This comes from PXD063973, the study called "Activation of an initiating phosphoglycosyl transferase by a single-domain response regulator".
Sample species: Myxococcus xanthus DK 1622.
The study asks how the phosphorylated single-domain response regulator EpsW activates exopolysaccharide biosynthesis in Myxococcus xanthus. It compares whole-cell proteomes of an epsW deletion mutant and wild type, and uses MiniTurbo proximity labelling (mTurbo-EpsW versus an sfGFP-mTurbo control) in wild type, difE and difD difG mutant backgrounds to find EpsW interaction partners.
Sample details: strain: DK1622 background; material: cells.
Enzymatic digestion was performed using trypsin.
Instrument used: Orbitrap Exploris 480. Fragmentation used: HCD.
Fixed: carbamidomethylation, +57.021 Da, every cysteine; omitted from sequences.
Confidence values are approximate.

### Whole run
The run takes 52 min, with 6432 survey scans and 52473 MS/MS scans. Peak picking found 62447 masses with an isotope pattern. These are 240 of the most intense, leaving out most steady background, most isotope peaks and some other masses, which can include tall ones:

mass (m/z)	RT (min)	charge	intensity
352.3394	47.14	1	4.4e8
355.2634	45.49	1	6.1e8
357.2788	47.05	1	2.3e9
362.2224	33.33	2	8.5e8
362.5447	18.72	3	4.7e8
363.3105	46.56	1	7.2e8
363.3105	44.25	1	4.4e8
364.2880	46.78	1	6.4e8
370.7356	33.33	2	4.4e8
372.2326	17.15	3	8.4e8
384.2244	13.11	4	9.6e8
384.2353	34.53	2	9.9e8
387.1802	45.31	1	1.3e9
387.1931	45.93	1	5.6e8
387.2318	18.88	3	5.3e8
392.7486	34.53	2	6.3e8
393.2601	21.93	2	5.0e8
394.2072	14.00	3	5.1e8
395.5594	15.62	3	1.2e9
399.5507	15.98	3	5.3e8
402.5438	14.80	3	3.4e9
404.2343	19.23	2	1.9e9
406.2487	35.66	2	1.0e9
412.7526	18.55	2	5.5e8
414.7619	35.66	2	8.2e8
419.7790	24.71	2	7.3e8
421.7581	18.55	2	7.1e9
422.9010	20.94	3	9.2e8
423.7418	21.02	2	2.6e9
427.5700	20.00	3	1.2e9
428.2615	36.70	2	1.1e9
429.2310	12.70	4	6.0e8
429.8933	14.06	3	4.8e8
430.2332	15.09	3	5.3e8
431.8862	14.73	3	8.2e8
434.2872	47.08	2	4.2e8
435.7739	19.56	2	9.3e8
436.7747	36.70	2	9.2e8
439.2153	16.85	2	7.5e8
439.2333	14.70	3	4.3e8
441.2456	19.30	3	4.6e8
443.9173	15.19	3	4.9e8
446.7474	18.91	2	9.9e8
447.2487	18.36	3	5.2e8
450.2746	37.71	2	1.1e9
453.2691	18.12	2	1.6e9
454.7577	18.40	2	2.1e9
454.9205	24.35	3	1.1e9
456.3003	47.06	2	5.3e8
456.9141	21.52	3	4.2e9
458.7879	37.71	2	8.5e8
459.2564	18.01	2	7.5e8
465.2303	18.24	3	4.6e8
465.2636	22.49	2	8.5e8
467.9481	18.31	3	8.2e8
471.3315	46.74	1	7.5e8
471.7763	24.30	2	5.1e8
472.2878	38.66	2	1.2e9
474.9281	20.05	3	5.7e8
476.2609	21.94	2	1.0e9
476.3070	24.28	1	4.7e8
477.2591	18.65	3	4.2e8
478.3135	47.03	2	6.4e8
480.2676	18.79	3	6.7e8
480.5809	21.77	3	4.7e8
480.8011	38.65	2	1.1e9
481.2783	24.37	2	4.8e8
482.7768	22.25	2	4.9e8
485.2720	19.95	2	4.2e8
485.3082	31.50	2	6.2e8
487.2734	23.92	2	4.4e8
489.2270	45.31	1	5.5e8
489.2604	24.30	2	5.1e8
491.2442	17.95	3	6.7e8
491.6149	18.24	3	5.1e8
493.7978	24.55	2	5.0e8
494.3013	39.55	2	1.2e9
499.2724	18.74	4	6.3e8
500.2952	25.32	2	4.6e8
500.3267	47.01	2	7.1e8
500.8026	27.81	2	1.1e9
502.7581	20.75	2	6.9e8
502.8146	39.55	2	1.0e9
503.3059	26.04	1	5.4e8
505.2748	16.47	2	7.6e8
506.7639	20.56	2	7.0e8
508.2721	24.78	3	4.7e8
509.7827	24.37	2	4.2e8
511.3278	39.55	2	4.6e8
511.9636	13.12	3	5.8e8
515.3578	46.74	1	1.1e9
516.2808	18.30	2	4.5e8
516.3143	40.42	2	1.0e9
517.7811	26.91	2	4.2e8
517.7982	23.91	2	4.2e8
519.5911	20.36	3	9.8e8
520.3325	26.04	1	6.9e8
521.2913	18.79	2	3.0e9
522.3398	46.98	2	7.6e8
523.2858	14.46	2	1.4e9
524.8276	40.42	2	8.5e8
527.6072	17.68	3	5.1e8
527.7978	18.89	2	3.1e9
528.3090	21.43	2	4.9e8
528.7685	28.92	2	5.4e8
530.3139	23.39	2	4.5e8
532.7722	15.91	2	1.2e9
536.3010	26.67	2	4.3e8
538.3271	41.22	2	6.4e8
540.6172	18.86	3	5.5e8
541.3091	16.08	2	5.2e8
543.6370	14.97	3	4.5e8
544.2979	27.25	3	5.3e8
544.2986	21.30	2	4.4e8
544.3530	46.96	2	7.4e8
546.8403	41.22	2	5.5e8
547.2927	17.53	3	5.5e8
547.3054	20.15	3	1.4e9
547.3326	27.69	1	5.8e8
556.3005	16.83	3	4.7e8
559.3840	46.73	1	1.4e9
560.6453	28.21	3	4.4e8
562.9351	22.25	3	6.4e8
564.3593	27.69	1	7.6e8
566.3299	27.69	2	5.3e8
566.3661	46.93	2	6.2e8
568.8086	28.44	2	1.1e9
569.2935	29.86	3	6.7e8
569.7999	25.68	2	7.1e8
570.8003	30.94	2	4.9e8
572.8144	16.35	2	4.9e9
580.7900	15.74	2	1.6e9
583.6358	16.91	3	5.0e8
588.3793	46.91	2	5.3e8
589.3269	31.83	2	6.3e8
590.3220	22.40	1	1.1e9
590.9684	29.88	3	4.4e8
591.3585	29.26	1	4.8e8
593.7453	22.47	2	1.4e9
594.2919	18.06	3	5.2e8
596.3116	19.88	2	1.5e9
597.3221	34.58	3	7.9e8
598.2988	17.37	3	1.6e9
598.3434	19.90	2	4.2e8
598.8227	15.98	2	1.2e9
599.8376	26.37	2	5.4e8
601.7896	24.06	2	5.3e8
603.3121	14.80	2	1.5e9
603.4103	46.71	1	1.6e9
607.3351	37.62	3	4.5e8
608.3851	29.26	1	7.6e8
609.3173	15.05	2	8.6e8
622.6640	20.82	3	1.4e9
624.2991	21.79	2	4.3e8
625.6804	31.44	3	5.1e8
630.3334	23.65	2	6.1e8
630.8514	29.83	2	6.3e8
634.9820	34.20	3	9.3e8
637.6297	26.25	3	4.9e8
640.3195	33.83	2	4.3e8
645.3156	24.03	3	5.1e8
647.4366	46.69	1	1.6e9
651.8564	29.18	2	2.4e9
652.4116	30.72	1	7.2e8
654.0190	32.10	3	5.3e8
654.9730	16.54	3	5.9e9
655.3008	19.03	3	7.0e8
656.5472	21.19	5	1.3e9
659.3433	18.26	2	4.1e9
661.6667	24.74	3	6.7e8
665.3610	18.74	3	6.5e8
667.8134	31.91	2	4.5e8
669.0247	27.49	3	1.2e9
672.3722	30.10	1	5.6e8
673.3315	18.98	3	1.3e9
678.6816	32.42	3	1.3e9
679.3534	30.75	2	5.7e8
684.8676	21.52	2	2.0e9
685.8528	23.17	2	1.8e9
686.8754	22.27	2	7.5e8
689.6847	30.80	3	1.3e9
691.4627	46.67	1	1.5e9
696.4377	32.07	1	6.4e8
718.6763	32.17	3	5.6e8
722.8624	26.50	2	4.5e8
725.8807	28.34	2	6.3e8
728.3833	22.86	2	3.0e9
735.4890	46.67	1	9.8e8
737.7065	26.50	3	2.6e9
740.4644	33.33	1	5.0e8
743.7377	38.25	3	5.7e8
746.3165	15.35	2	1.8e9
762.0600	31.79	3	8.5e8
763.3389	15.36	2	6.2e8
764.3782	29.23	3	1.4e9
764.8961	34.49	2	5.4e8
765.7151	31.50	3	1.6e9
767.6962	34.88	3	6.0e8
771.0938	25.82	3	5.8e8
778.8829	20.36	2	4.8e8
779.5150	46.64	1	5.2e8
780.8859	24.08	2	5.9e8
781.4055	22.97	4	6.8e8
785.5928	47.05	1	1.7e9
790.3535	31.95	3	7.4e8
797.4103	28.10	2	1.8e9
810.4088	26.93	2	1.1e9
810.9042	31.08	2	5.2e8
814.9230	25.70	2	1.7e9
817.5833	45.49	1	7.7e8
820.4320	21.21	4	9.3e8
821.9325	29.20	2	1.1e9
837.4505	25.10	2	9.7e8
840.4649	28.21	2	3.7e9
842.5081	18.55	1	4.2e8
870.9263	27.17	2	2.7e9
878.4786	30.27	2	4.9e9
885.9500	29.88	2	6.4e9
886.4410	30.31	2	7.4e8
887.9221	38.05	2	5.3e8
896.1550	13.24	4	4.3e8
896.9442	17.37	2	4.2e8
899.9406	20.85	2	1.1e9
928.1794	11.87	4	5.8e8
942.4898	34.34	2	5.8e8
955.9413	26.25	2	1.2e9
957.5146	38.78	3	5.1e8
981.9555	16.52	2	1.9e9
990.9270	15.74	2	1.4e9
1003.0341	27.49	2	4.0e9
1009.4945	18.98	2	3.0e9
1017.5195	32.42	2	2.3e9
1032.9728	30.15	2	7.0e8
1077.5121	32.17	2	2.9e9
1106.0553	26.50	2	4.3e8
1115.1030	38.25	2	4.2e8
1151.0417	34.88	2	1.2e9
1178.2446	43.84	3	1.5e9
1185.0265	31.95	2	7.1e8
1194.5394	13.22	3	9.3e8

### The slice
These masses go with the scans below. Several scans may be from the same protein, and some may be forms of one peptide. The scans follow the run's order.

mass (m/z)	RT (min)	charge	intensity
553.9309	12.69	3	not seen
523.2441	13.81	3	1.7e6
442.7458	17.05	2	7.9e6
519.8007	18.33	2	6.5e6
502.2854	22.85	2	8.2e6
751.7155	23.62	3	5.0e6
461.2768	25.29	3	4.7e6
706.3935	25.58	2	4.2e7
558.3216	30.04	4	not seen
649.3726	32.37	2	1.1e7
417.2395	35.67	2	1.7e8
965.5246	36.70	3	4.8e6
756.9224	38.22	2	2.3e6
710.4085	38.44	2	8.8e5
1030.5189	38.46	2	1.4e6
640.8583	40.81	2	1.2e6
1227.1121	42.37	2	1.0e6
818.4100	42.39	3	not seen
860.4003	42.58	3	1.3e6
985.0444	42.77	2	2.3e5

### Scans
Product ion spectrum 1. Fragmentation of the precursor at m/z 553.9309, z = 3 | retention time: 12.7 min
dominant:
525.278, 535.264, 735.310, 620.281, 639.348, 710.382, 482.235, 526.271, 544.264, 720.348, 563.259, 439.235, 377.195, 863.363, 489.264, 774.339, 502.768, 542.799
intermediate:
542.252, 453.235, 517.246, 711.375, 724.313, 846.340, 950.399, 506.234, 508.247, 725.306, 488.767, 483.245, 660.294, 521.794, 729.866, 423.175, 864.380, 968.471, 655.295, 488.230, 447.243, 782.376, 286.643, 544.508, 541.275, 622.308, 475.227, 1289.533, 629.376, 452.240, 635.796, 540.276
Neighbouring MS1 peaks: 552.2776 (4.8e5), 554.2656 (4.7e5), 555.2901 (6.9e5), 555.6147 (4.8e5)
Best candidate: KNPEGLASQDGGEAMR, 99%
Peak assignments:
y3	377.195
y8-H2O^2+	423.175
y4-H2O	488.230
y4	506.234
b5-H2O	508.247
y5	563.259
y6	620.281
b6-NH3	622.308
b6	639.348
b7	710.382
y7	735.310
y8-NH3	846.340
y8	863.363
y9	950.399

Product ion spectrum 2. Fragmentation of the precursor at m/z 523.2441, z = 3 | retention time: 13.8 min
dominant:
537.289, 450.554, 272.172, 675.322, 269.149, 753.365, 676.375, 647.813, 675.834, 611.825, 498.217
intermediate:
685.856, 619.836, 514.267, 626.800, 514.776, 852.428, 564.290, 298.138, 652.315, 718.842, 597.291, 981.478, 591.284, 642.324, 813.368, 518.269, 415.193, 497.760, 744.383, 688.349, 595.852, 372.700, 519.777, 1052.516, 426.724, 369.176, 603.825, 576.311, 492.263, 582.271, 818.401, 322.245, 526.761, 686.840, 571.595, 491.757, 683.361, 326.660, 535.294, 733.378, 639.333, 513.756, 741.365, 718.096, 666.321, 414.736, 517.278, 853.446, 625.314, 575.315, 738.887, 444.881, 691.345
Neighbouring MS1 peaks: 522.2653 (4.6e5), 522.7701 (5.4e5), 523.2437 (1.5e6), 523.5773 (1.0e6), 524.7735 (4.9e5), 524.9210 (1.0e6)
Best candidate: MSPAEAEVTDPQHR, 99%
Peak assignments:
y4^2+	269.149
internal PAE	298.138
y5^2+	326.660
internal PAEA	369.176
y7^2+	426.724
y12^3+	450.554
internal PAEAE	498.217
y9^2+	526.761
y4	537.289
y10-H2O^2+	582.271
y10^2+	591.284
internal PAEAEV	597.291
y11^2+	626.800
y5	652.315
y12-H2O^2+	666.321
y12^2+	675.322
y13^2+	718.842
y6	753.365
y7	852.428
y8	981.478
y9	1052.516

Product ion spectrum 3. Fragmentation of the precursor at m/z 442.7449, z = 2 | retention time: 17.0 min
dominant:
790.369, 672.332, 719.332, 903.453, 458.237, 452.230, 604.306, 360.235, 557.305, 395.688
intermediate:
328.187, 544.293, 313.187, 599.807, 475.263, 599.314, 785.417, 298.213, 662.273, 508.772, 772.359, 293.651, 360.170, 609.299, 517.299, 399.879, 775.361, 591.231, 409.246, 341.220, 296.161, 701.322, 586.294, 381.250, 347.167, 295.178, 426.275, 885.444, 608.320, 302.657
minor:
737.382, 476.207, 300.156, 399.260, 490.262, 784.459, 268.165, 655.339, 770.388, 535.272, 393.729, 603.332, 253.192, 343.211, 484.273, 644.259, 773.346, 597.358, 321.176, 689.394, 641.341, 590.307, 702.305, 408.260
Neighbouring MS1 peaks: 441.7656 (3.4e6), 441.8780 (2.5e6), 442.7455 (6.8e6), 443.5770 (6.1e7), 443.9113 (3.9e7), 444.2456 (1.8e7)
Best candidate: VLDVPGER, 75%
Peak assignments:
b3	328.187
b4-H2O	409.246
y4	458.237
y5	557.305
y6	672.332
y7	785.417
Probably mixed in: LQALLADEDGRK (3+, m/z 443.58): b3 313.187, y3 360.235, b4 426.275, y4 475.263, y5 604.306, y6 719.332, y7 790.369, y8 903.453

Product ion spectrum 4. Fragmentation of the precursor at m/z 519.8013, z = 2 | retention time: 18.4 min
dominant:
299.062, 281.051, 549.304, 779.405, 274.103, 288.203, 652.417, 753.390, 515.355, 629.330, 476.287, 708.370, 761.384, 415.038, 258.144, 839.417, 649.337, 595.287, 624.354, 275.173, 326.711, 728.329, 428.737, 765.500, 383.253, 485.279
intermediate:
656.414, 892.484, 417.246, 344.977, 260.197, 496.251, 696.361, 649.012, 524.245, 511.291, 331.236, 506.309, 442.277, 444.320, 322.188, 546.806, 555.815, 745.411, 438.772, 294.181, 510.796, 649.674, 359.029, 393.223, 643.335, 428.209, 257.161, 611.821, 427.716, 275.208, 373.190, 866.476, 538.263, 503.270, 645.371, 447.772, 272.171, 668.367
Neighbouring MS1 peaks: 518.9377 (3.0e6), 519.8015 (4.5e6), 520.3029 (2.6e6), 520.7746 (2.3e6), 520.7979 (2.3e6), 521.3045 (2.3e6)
Best candidate: SGELHALALK, 99%
Peak assignments:
y2	260.197
b3	274.103
internal LHA	322.188
y6^2+	326.711
y3	331.236
y7^2+	383.253
internal HALA	393.223
y8-H2O^2+	438.772
y4	444.320
y8^2+	447.772
y9^2+	476.287
a5	496.251
precursor-H2O^2+	510.796
precursor-NH3^2+	511.291
y5	515.355
b5	524.245
b6	595.287
y6	652.417
b7	708.370
b8-H2O	761.384
y7	765.500
b8	779.405
b9	892.484

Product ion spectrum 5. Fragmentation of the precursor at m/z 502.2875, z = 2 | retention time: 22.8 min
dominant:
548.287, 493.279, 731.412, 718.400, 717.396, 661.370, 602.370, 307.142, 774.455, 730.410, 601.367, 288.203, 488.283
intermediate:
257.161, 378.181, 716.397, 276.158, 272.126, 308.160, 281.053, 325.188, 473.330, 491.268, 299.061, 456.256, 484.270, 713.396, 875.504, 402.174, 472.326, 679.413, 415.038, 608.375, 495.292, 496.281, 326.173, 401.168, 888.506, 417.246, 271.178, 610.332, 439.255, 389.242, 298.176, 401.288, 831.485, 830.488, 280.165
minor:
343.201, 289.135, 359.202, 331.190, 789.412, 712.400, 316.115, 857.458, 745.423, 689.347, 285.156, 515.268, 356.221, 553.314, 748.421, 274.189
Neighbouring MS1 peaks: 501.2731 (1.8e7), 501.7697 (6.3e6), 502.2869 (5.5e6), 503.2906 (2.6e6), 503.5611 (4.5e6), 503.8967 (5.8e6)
Best candidate: QTILGLACK, 90%
Peak assignments:
y2-H2O	289.135
y2	307.142
b3-H2O	325.188
b3-NH3	326.173
y6^2+	331.190
b3	343.201
y3	378.181
b4-NH3	439.255
y4	491.268
precursor-H2O^2+	493.279
b5-H2O	495.292
b5-NH3	496.281
y5	548.287
b6-H2O	608.375
y6	661.370
b7-H2O	679.413
y7	774.455
b8	857.458
y8	875.504
Probably mixed in: GGGIDEALLR (2+, m/z 500.77): b4 285.156, y2 288.203, y3 401.288, y4 472.326, y5 601.367, y6 716.397

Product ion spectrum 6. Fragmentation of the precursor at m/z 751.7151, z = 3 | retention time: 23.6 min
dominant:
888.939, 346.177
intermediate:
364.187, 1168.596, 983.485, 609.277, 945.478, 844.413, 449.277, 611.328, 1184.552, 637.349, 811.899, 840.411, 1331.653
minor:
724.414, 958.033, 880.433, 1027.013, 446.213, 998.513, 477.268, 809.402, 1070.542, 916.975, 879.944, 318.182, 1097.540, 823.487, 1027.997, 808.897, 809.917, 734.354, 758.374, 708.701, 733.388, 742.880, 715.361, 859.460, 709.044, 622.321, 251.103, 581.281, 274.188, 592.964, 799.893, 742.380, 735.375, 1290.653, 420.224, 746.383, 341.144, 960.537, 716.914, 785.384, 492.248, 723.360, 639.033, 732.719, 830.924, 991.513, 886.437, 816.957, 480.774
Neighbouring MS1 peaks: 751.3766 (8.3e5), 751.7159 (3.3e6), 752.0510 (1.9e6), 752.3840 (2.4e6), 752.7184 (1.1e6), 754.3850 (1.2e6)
Best candidate: LSYLPGPGHYPQVERPAETAA, 99%
Peak assignments:
internal SY	251.103
b3-H2O	346.177
b3	364.187
internal PGPGH	446.213
a4	449.277
b4	477.268
internal PGPGHY	609.277
y15^2+	811.899
y16^2+	840.411
y8	844.413
y17-H2O^2+	879.944
y17-NH3^2+	880.433
y17^2+	888.939
y18^2+	945.478
y19^2+	1027.013
y20^2+	1070.542
y11	1168.596
y12	1331.653

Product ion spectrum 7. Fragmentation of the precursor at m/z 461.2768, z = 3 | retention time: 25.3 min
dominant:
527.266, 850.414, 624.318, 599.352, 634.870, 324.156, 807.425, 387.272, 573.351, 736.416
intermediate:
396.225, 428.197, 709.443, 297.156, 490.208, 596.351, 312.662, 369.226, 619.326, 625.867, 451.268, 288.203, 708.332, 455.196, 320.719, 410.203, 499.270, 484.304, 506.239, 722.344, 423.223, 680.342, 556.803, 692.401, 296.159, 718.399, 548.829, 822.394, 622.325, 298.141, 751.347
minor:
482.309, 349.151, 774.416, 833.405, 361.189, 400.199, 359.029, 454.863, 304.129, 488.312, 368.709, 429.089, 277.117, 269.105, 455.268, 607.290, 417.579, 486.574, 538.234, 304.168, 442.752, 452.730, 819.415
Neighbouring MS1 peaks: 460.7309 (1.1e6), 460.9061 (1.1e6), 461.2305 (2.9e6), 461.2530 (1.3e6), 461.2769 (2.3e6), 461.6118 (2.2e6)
Best candidate: IATEVLDRLPVR, 90%
Peak assignments:
y5^2+	320.719
y6-H2O^2+	369.226
y8^2+	484.304
y9^2+	548.829
y10^2+	599.352
y11-H2O^2+	625.867
y11^2+	634.870

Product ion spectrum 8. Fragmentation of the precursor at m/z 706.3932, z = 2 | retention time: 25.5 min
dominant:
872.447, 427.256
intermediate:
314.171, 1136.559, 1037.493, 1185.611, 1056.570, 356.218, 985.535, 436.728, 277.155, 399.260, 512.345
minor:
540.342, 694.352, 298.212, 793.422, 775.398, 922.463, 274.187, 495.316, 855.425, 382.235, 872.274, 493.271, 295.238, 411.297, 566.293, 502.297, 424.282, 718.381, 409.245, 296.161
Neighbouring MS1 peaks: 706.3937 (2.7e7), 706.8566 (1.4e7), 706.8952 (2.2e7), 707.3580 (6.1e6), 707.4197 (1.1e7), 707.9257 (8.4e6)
Best candidate: ILEALPGSEVEVR, 99%
Peak assignments:
y2	274.187
internal LEA-H2O	296.161
internal LEA	314.171
b3	356.218
a4	399.260
b4-H2O	409.245
b4	427.256
y8^2+	436.728
y9^2+	493.271
y4	502.297
a5	512.345
b5	540.342
y6	718.381
y7	775.398
y8-NH3	855.425
y8	872.447
y9	985.535
y10	1056.570
y11	1185.611
Probably mixed in: YLVDEVQEVYR (2+, m/z 706.86): b2 277.155, y4 566.293, y5 694.352, y6 793.422, y7 922.463, y8 1037.493, y9 1136.559

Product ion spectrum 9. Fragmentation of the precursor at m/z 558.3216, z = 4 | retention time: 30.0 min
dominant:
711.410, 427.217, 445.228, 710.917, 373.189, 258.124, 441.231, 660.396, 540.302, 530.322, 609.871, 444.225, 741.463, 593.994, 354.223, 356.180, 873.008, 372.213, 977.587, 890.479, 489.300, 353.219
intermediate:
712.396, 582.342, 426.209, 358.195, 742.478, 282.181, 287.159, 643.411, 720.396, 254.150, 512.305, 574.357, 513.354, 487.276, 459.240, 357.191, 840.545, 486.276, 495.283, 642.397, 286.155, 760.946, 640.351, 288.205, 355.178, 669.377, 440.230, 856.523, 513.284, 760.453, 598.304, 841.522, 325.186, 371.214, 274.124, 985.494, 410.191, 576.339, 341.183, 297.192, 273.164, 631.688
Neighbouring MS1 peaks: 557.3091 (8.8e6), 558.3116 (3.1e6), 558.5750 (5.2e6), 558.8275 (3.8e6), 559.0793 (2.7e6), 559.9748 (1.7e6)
Best candidate: IVCLPGAVTTAAVHVVEPLRK, 99%
Peak assignments:
internal PGAV	325.186
b3-H2O	355.178
b3	373.189
b4	486.276
y8^2+	489.300
y4	513.354
y9-NH3^2+	530.322
y10^2+	574.357
y17^3+	582.342
y11^2+	609.871
b6	640.351
y5	642.397
y12^2+	660.396
y13^2+	710.917
y6	741.463
y14^2+	760.453
y17^2+	873.008
y8	977.587

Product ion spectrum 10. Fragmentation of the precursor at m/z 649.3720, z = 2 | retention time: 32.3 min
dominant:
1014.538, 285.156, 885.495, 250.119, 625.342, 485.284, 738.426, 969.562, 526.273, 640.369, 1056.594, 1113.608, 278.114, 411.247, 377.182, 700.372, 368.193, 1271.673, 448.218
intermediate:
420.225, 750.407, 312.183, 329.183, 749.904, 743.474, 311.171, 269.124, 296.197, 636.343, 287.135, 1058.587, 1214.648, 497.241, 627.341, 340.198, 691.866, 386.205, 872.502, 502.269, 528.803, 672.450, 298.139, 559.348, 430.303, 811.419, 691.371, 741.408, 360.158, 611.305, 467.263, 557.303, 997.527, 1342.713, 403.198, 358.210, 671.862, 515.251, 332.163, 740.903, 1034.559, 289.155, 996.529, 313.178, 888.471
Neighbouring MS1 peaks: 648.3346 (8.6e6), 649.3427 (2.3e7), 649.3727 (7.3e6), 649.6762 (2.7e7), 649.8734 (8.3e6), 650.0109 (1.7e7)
Best candidate: QLSPEALEALVK, 99%
Peak assignments:
internal PEA	298.139
b3-H2O	311.171
b3	329.183
y4	430.303
y9^2+	485.284
y10^2+	528.803
y5	559.348
internal PEALEA	611.305
precursor-H2O^2+	640.369
y7	743.474
y8	872.502
y9	969.562
b10-H2O	1034.559
y10	1056.594

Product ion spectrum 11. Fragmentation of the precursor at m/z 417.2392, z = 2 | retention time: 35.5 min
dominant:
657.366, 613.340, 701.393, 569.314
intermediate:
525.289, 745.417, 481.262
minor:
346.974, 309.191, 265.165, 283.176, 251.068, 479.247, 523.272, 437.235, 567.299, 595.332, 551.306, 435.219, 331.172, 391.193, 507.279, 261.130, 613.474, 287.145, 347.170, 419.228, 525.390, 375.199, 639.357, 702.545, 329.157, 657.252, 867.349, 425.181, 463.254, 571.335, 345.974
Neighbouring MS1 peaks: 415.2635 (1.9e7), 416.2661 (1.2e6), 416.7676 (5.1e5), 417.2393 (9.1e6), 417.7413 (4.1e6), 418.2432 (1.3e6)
Best candidate: none found

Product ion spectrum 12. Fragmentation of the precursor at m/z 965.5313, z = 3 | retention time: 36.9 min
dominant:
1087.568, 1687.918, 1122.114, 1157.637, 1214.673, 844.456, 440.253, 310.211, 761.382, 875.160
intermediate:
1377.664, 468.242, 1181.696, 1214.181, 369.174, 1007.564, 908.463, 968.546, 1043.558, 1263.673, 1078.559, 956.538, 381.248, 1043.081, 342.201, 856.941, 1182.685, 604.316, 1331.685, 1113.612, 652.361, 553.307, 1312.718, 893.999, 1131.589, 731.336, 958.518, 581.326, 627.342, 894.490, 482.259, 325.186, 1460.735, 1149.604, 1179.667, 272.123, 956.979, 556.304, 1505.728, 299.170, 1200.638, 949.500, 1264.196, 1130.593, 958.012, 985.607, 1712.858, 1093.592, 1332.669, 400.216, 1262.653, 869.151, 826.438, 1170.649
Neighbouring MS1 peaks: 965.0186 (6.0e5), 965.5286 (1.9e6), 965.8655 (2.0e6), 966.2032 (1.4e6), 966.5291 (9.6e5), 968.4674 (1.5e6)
Best candidate: GDVPVIAGTAVQVPTFYGHGLTLNVQLK, 90%
Peak assignments:
b3	272.123
internal PVI	310.211
internal QVP	325.186
b4	369.174
internal PVIA	381.248
b5	468.242
b6	581.326
b7	652.361
y15^2+	844.456
y25^3+	875.160
y16^2+	893.999
y17-NH3^2+	949.500
y17^2+	958.012
y17^2+ 13C	958.518
y9	985.607
y18^2+	1007.564
y19^2+	1043.081
y20^2+	1093.592
y21-NH3^2+	1113.612
y21^2+	1122.114
y22^2+	1157.637
y11	1179.667
y23^2+	1214.181
y23^2+ 13C	1214.673
y15	1687.918
Probably mixed in: LNATAEMIPVTWPQFGR (2+, m/z 965.99): b3 299.170, b4 400.216, y5 604.316, b7 731.336, y9 1087.568, y11 1331.685, y12 1460.735

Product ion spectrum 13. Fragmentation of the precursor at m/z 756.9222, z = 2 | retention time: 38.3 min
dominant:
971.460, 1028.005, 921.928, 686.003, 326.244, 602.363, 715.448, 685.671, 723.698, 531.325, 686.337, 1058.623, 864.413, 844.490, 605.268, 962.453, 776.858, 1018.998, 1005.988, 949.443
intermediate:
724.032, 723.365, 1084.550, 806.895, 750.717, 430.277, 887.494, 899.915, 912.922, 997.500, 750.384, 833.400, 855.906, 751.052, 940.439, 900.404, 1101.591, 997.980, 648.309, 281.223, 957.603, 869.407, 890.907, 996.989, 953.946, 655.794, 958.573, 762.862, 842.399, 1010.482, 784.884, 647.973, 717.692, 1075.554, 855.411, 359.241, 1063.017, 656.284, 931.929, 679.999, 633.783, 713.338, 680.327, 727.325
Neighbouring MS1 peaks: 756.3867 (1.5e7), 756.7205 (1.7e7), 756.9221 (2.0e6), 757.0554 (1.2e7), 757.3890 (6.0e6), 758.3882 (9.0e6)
Best candidate: LGLQDVTDLLAQAR, 60%
Peak assignments:
y8	887.494
y10-NH3	1084.550
y10	1101.591

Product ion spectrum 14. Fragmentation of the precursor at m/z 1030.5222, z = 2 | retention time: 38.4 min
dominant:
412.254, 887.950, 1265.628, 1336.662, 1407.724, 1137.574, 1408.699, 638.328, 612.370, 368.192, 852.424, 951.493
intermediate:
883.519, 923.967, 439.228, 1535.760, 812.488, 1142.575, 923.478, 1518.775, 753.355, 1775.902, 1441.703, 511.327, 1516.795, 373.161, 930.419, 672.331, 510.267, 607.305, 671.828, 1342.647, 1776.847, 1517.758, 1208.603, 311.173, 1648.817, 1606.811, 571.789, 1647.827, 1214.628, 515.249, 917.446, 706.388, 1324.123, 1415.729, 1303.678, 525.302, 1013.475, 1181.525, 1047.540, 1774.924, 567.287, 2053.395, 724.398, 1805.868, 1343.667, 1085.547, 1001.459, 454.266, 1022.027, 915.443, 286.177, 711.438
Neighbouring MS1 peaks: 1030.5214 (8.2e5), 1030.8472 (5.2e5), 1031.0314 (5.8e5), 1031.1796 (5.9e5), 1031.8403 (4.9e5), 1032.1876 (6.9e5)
Best candidate: TLAPAAQAAGAWVVDASSAFR, 90%
Peak assignments:
b3	286.177
internal APAA	311.173
internal PAAQ	368.192
internal PAAQA	439.228
b5	454.266
internal PAAQAA	510.267
b6	525.302
y5	567.287
y6	638.328
b8-H2O	706.388
b8	724.398
y7	753.355
y8	852.424
y18^2+	887.950
y9	951.493
precursor-NH3^2+	1022.027
y10	1137.574
y11	1208.603
y12	1265.628
y13	1336.662
y14	1407.724
y15-H2O	1517.758
y15	1535.760
y16	1606.811

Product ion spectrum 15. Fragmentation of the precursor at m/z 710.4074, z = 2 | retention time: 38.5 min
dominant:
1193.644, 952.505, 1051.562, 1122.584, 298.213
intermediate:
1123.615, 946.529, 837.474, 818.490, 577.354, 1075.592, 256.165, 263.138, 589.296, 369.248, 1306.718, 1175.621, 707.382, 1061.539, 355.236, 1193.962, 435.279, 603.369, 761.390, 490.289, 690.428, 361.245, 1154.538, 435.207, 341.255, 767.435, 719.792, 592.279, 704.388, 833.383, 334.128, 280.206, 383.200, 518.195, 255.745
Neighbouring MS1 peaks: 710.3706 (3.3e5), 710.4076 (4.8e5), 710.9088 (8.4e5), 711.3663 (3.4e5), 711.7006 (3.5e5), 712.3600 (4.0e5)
Best candidate: ILAAVDSFLELTK, 99%
Peak assignments:
internal LAA	256.165
b3-H2O	280.206
b3	298.213
a4	341.255
internal LAAV	355.236
y3	361.245
b4	369.248
y4	490.289
y5	603.369
y7	837.474
y8	952.505
y9	1051.562
y10	1122.584
y11-H2O	1175.621
y11	1193.644
y12	1306.718

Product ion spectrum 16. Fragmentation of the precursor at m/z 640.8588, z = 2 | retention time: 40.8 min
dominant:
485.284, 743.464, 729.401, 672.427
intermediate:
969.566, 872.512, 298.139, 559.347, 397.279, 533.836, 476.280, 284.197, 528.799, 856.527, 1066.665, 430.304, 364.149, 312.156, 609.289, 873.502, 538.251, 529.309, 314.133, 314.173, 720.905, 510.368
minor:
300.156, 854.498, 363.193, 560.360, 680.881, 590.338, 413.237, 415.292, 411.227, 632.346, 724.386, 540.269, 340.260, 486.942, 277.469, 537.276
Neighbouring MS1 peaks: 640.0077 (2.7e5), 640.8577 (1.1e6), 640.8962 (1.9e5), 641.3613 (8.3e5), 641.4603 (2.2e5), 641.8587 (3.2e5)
Against scan 10, this peptide measures about 17.03 Da lighter. Recurring here: that scan's y4, y5, y7, y8, y9, y9^2+ and y10^2+. Moved by the same mass: that scan's b3 to 312.156.
Best candidate: [Gln->pyro-Glu]-QLSPEALEALVK, 99%
Peak assignments:
internal ALV	284.197
internal PEA	298.139
b3	312.156
internal SPE	314.133
internal EAL	314.173
internal PEAL	411.227
internal EALV	413.237
y4	430.304
y9-H2O^2+	476.280
y9^2+	485.284
y10^2+	528.799
b5	538.251
internal PEALE	540.269
y5	559.347
b6	609.289
precursor-NH3^2+	632.346
y6	672.427
y7	743.464
y8-H2O	854.498
y8	872.512
y9	969.566

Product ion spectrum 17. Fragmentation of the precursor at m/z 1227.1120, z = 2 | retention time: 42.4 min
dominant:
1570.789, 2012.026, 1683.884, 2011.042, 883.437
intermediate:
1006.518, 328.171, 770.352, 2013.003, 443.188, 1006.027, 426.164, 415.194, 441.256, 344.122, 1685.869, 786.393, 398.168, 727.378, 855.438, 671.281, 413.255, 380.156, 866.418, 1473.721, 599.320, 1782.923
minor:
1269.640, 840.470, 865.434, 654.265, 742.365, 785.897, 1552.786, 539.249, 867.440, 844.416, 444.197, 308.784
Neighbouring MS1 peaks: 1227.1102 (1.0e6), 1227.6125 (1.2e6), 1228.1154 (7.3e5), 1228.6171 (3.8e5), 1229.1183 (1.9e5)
Best candidate: GDGNVPMVLPGFNTDVLGAGFTFK, 90%
Peak assignments:
internal VPM	328.171
b4	344.122
a5	415.194
b5-NH3	426.164
internal PMVL	441.256
b5	443.188
y5	599.320
b7-NH3	654.265
b7	671.281
y7	727.378
b8	770.352
y15^2+	785.897
y15^2+ 13C	786.393
y8	840.470
a9	855.438
b9-H2O	865.434
b9-NH3	866.418
b9	883.437
y19^2+	1006.027
y12	1269.640
y14	1473.721
y15-H2O	1552.786
y15	1570.789
y16	1683.884
y17	1782.923
y19	2011.042

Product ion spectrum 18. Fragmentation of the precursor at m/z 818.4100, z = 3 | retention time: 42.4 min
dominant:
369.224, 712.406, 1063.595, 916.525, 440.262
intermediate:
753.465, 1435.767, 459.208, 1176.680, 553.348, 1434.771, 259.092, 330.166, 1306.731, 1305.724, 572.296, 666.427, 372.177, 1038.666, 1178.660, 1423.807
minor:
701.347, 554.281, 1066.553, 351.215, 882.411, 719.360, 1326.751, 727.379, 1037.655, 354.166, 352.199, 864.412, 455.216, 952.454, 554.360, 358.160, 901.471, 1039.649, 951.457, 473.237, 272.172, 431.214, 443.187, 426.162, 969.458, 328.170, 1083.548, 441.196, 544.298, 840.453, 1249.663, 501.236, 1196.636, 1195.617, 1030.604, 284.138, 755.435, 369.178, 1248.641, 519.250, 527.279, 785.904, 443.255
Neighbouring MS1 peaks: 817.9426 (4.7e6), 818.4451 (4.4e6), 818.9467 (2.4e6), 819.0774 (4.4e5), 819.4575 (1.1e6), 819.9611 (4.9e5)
Same neutral mass as scan 17, in a different charge state and at about the same time. Shared peaks include scan 17's b5, y7, y8 and y15^2+.
Best candidate: GDGNVPMVLPGFNTDVLGAGFTFK, 60%
Peak assignments:
b5-NH3	426.162
b5	443.187
y7	727.379
y15^2+	785.904
y8	840.453
Probably mixed in: TVEELFYSLLAPPR (2+, m/z 817.94): y2 272.172, b3 330.166, y3 369.224, y4 440.262, b4 459.208, y5 553.348, b5 572.296, y6 666.427, b6 719.360, y7 753.465, y8 916.525, b8 969.458, y9 1063.595, y10 1176.680, b10 1195.617, y11 1305.724, y12 1434.771

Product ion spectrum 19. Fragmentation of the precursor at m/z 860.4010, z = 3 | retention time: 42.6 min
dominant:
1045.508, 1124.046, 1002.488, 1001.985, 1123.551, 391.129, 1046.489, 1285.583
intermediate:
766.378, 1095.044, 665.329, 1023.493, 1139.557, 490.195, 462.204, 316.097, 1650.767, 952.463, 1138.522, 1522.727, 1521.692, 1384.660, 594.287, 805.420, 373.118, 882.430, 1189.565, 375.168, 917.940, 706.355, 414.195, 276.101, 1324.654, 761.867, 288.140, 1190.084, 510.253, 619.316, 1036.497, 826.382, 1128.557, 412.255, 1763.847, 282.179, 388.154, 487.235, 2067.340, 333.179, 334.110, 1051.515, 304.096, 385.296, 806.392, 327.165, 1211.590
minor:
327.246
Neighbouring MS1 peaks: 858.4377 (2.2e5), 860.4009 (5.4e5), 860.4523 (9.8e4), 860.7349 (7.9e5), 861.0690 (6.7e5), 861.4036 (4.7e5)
Best candidate: DSMGVSPAAIEHVFDAWTAGGFADK, 99%
Peak assignments:
internal SMG	276.101
internal MGV	288.140
b3-H2O	316.097
y3	333.179
b3	334.110
b4-H2O	373.118
internal SMGV	375.168
b4	391.129
a5	462.204
b5	490.195
y6	594.287
y7	665.329
y8	766.378
y16^2+	882.430
y17^2+	917.940
y9	952.463
y19^2+	1001.985
y19^2+ 13C	1002.488
y10	1023.493
y20-H2O^2+	1036.497
y20^2+	1045.508
y21^2+	1095.044
y22^2+	1123.551
y22^2+ 13C	1124.046
y11	1138.522
y12	1285.583
y13	1384.660
y15	1650.767
y16	1763.847

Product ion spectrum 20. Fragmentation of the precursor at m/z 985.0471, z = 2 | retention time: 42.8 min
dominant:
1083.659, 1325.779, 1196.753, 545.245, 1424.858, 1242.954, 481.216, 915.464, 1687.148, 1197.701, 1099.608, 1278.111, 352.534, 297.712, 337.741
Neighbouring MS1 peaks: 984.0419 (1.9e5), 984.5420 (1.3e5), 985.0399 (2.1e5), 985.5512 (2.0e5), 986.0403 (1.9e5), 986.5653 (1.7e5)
Best candidate: VGDCLVELGLLQEAALLR, 60%
Peak assignments:
b5	545.245
y10	1083.659
y11	1196.753
y12	1325.779
y13	1424.858

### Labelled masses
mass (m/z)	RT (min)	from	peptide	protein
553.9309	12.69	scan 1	KNPEGLASQDGGEAMR	Non-ribosomal peptide synthase/polyketide synthase Ta1 (Q1D5F8)
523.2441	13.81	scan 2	MSPAEAEVTDPQHR	Non-ribosomal peptide synthase/polyketide synthase Ta1 (Q1D5F8)
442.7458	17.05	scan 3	VLDVPGER (uncertain)	Semialdehyde dehydrogenase family protein (Q1D994), if the peptide is right
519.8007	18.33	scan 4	SGELHALALK	BolA/YrbA family protein (Q1DAS1)
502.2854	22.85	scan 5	QTILGLACK	Hydrolase, alpha/beta fold family (Q1DFY2)
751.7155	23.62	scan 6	LSYLPGPGHYPQVERPAETAA	Hydrolase, alpha/beta fold family (Q1DFY2)
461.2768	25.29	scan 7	IATEVLDRLPVR	GSPII_E domain/HD domain/response regulator (Q1D8J9)
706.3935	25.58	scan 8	ILEALPGSEVEVR	BolA/YrbA family protein (Q1DAS1)
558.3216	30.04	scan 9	IVCLPGAVTTAAVHVVEPLRK	Semialdehyde dehydrogenase family protein (Q1D994)
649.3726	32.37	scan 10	QLSPEALEALVK	Hydrolase, alpha/beta fold family (Q1DFY2)
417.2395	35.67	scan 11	likely an ethoxylated polymer, one of a series 44.026 Da apart in neutral mass	-
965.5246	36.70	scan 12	GDVPVIAGTAVQVPTFYGHGLTLNVQLK	Semialdehyde dehydrogenase family protein (Q1D994)
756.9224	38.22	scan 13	LGLQDVTDLLAQAR (uncertain)	GSPII_E domain/HD domain/response regulator (Q1D8J9), if the peptide is right
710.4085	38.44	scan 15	ILAAVDSFLELTK	GSPII_E domain/HD domain/response regulator (Q1D8J9)
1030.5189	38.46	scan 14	TLAPAAQAAGAWVVDASSAFR	Semialdehyde dehydrogenase family protein (Q1D994)
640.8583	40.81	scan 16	[Gln->pyro-Glu]-QLSPEALEALVK	Hydrolase, alpha/beta fold family (Q1DFY2)
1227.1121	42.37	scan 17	GDGNVPMVLPGFNTDVLGAGFTFK	Semialdehyde dehydrogenase family protein (Q1D994)
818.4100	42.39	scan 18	GDGNVPMVLPGFNTDVLGAGFTFK (uncertain)	Semialdehyde dehydrogenase family protein (Q1D994), if the peptide is right
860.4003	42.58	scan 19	DSMGVSPAAIEHVFDAWTAGGFADK	Hydrolase, alpha/beta fold family (Q1DFY2)
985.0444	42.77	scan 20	VGDCLVELGLLQEAALLR (uncertain)	GSPII_E domain/HD domain/response regulator (Q1D8J9), if the peptide is right

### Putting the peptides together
- Scans 1 and 2: 2 peptides of Non-ribosomal peptide synthase/polyketide synthase Ta1 (MXAN_3935, Q1D5F8). These scans cover residues 4929-4944 and 6745-6758 of its 8982 residues.
- Scans 4 and 8: 2 peptides of BolA/YrbA family protein (MXAN_2023, Q1DAS1). These scans cover residues 11-23 and 63-72 of its 85 residues.
- Scans 5, 6, 10, 16 and 19: 4 peptides of Hydrolase, alpha/beta fold family (MXAN_0158, Q1DFY2). These scans cover residues 148-193 and 229-249 of its 261 residues.
- Scans 7 and 15: 2 peptides of GSPII_E domain/HD domain/response regulator (MXAN_2807, Q1D8J9). These scans cover residues 72-83 and 371-383 of its 660 residues. Scans 13 and 20 may belong here too.
- Scans 9, 12, 14 and 17: 4 peptides of Semialdehyde dehydrogenase family protein (MXAN_2560, Q1D994). These scans cover residues 81-125, 128-148 and 232-259 of its 344 residues. Scans 3 and 18 may belong here too.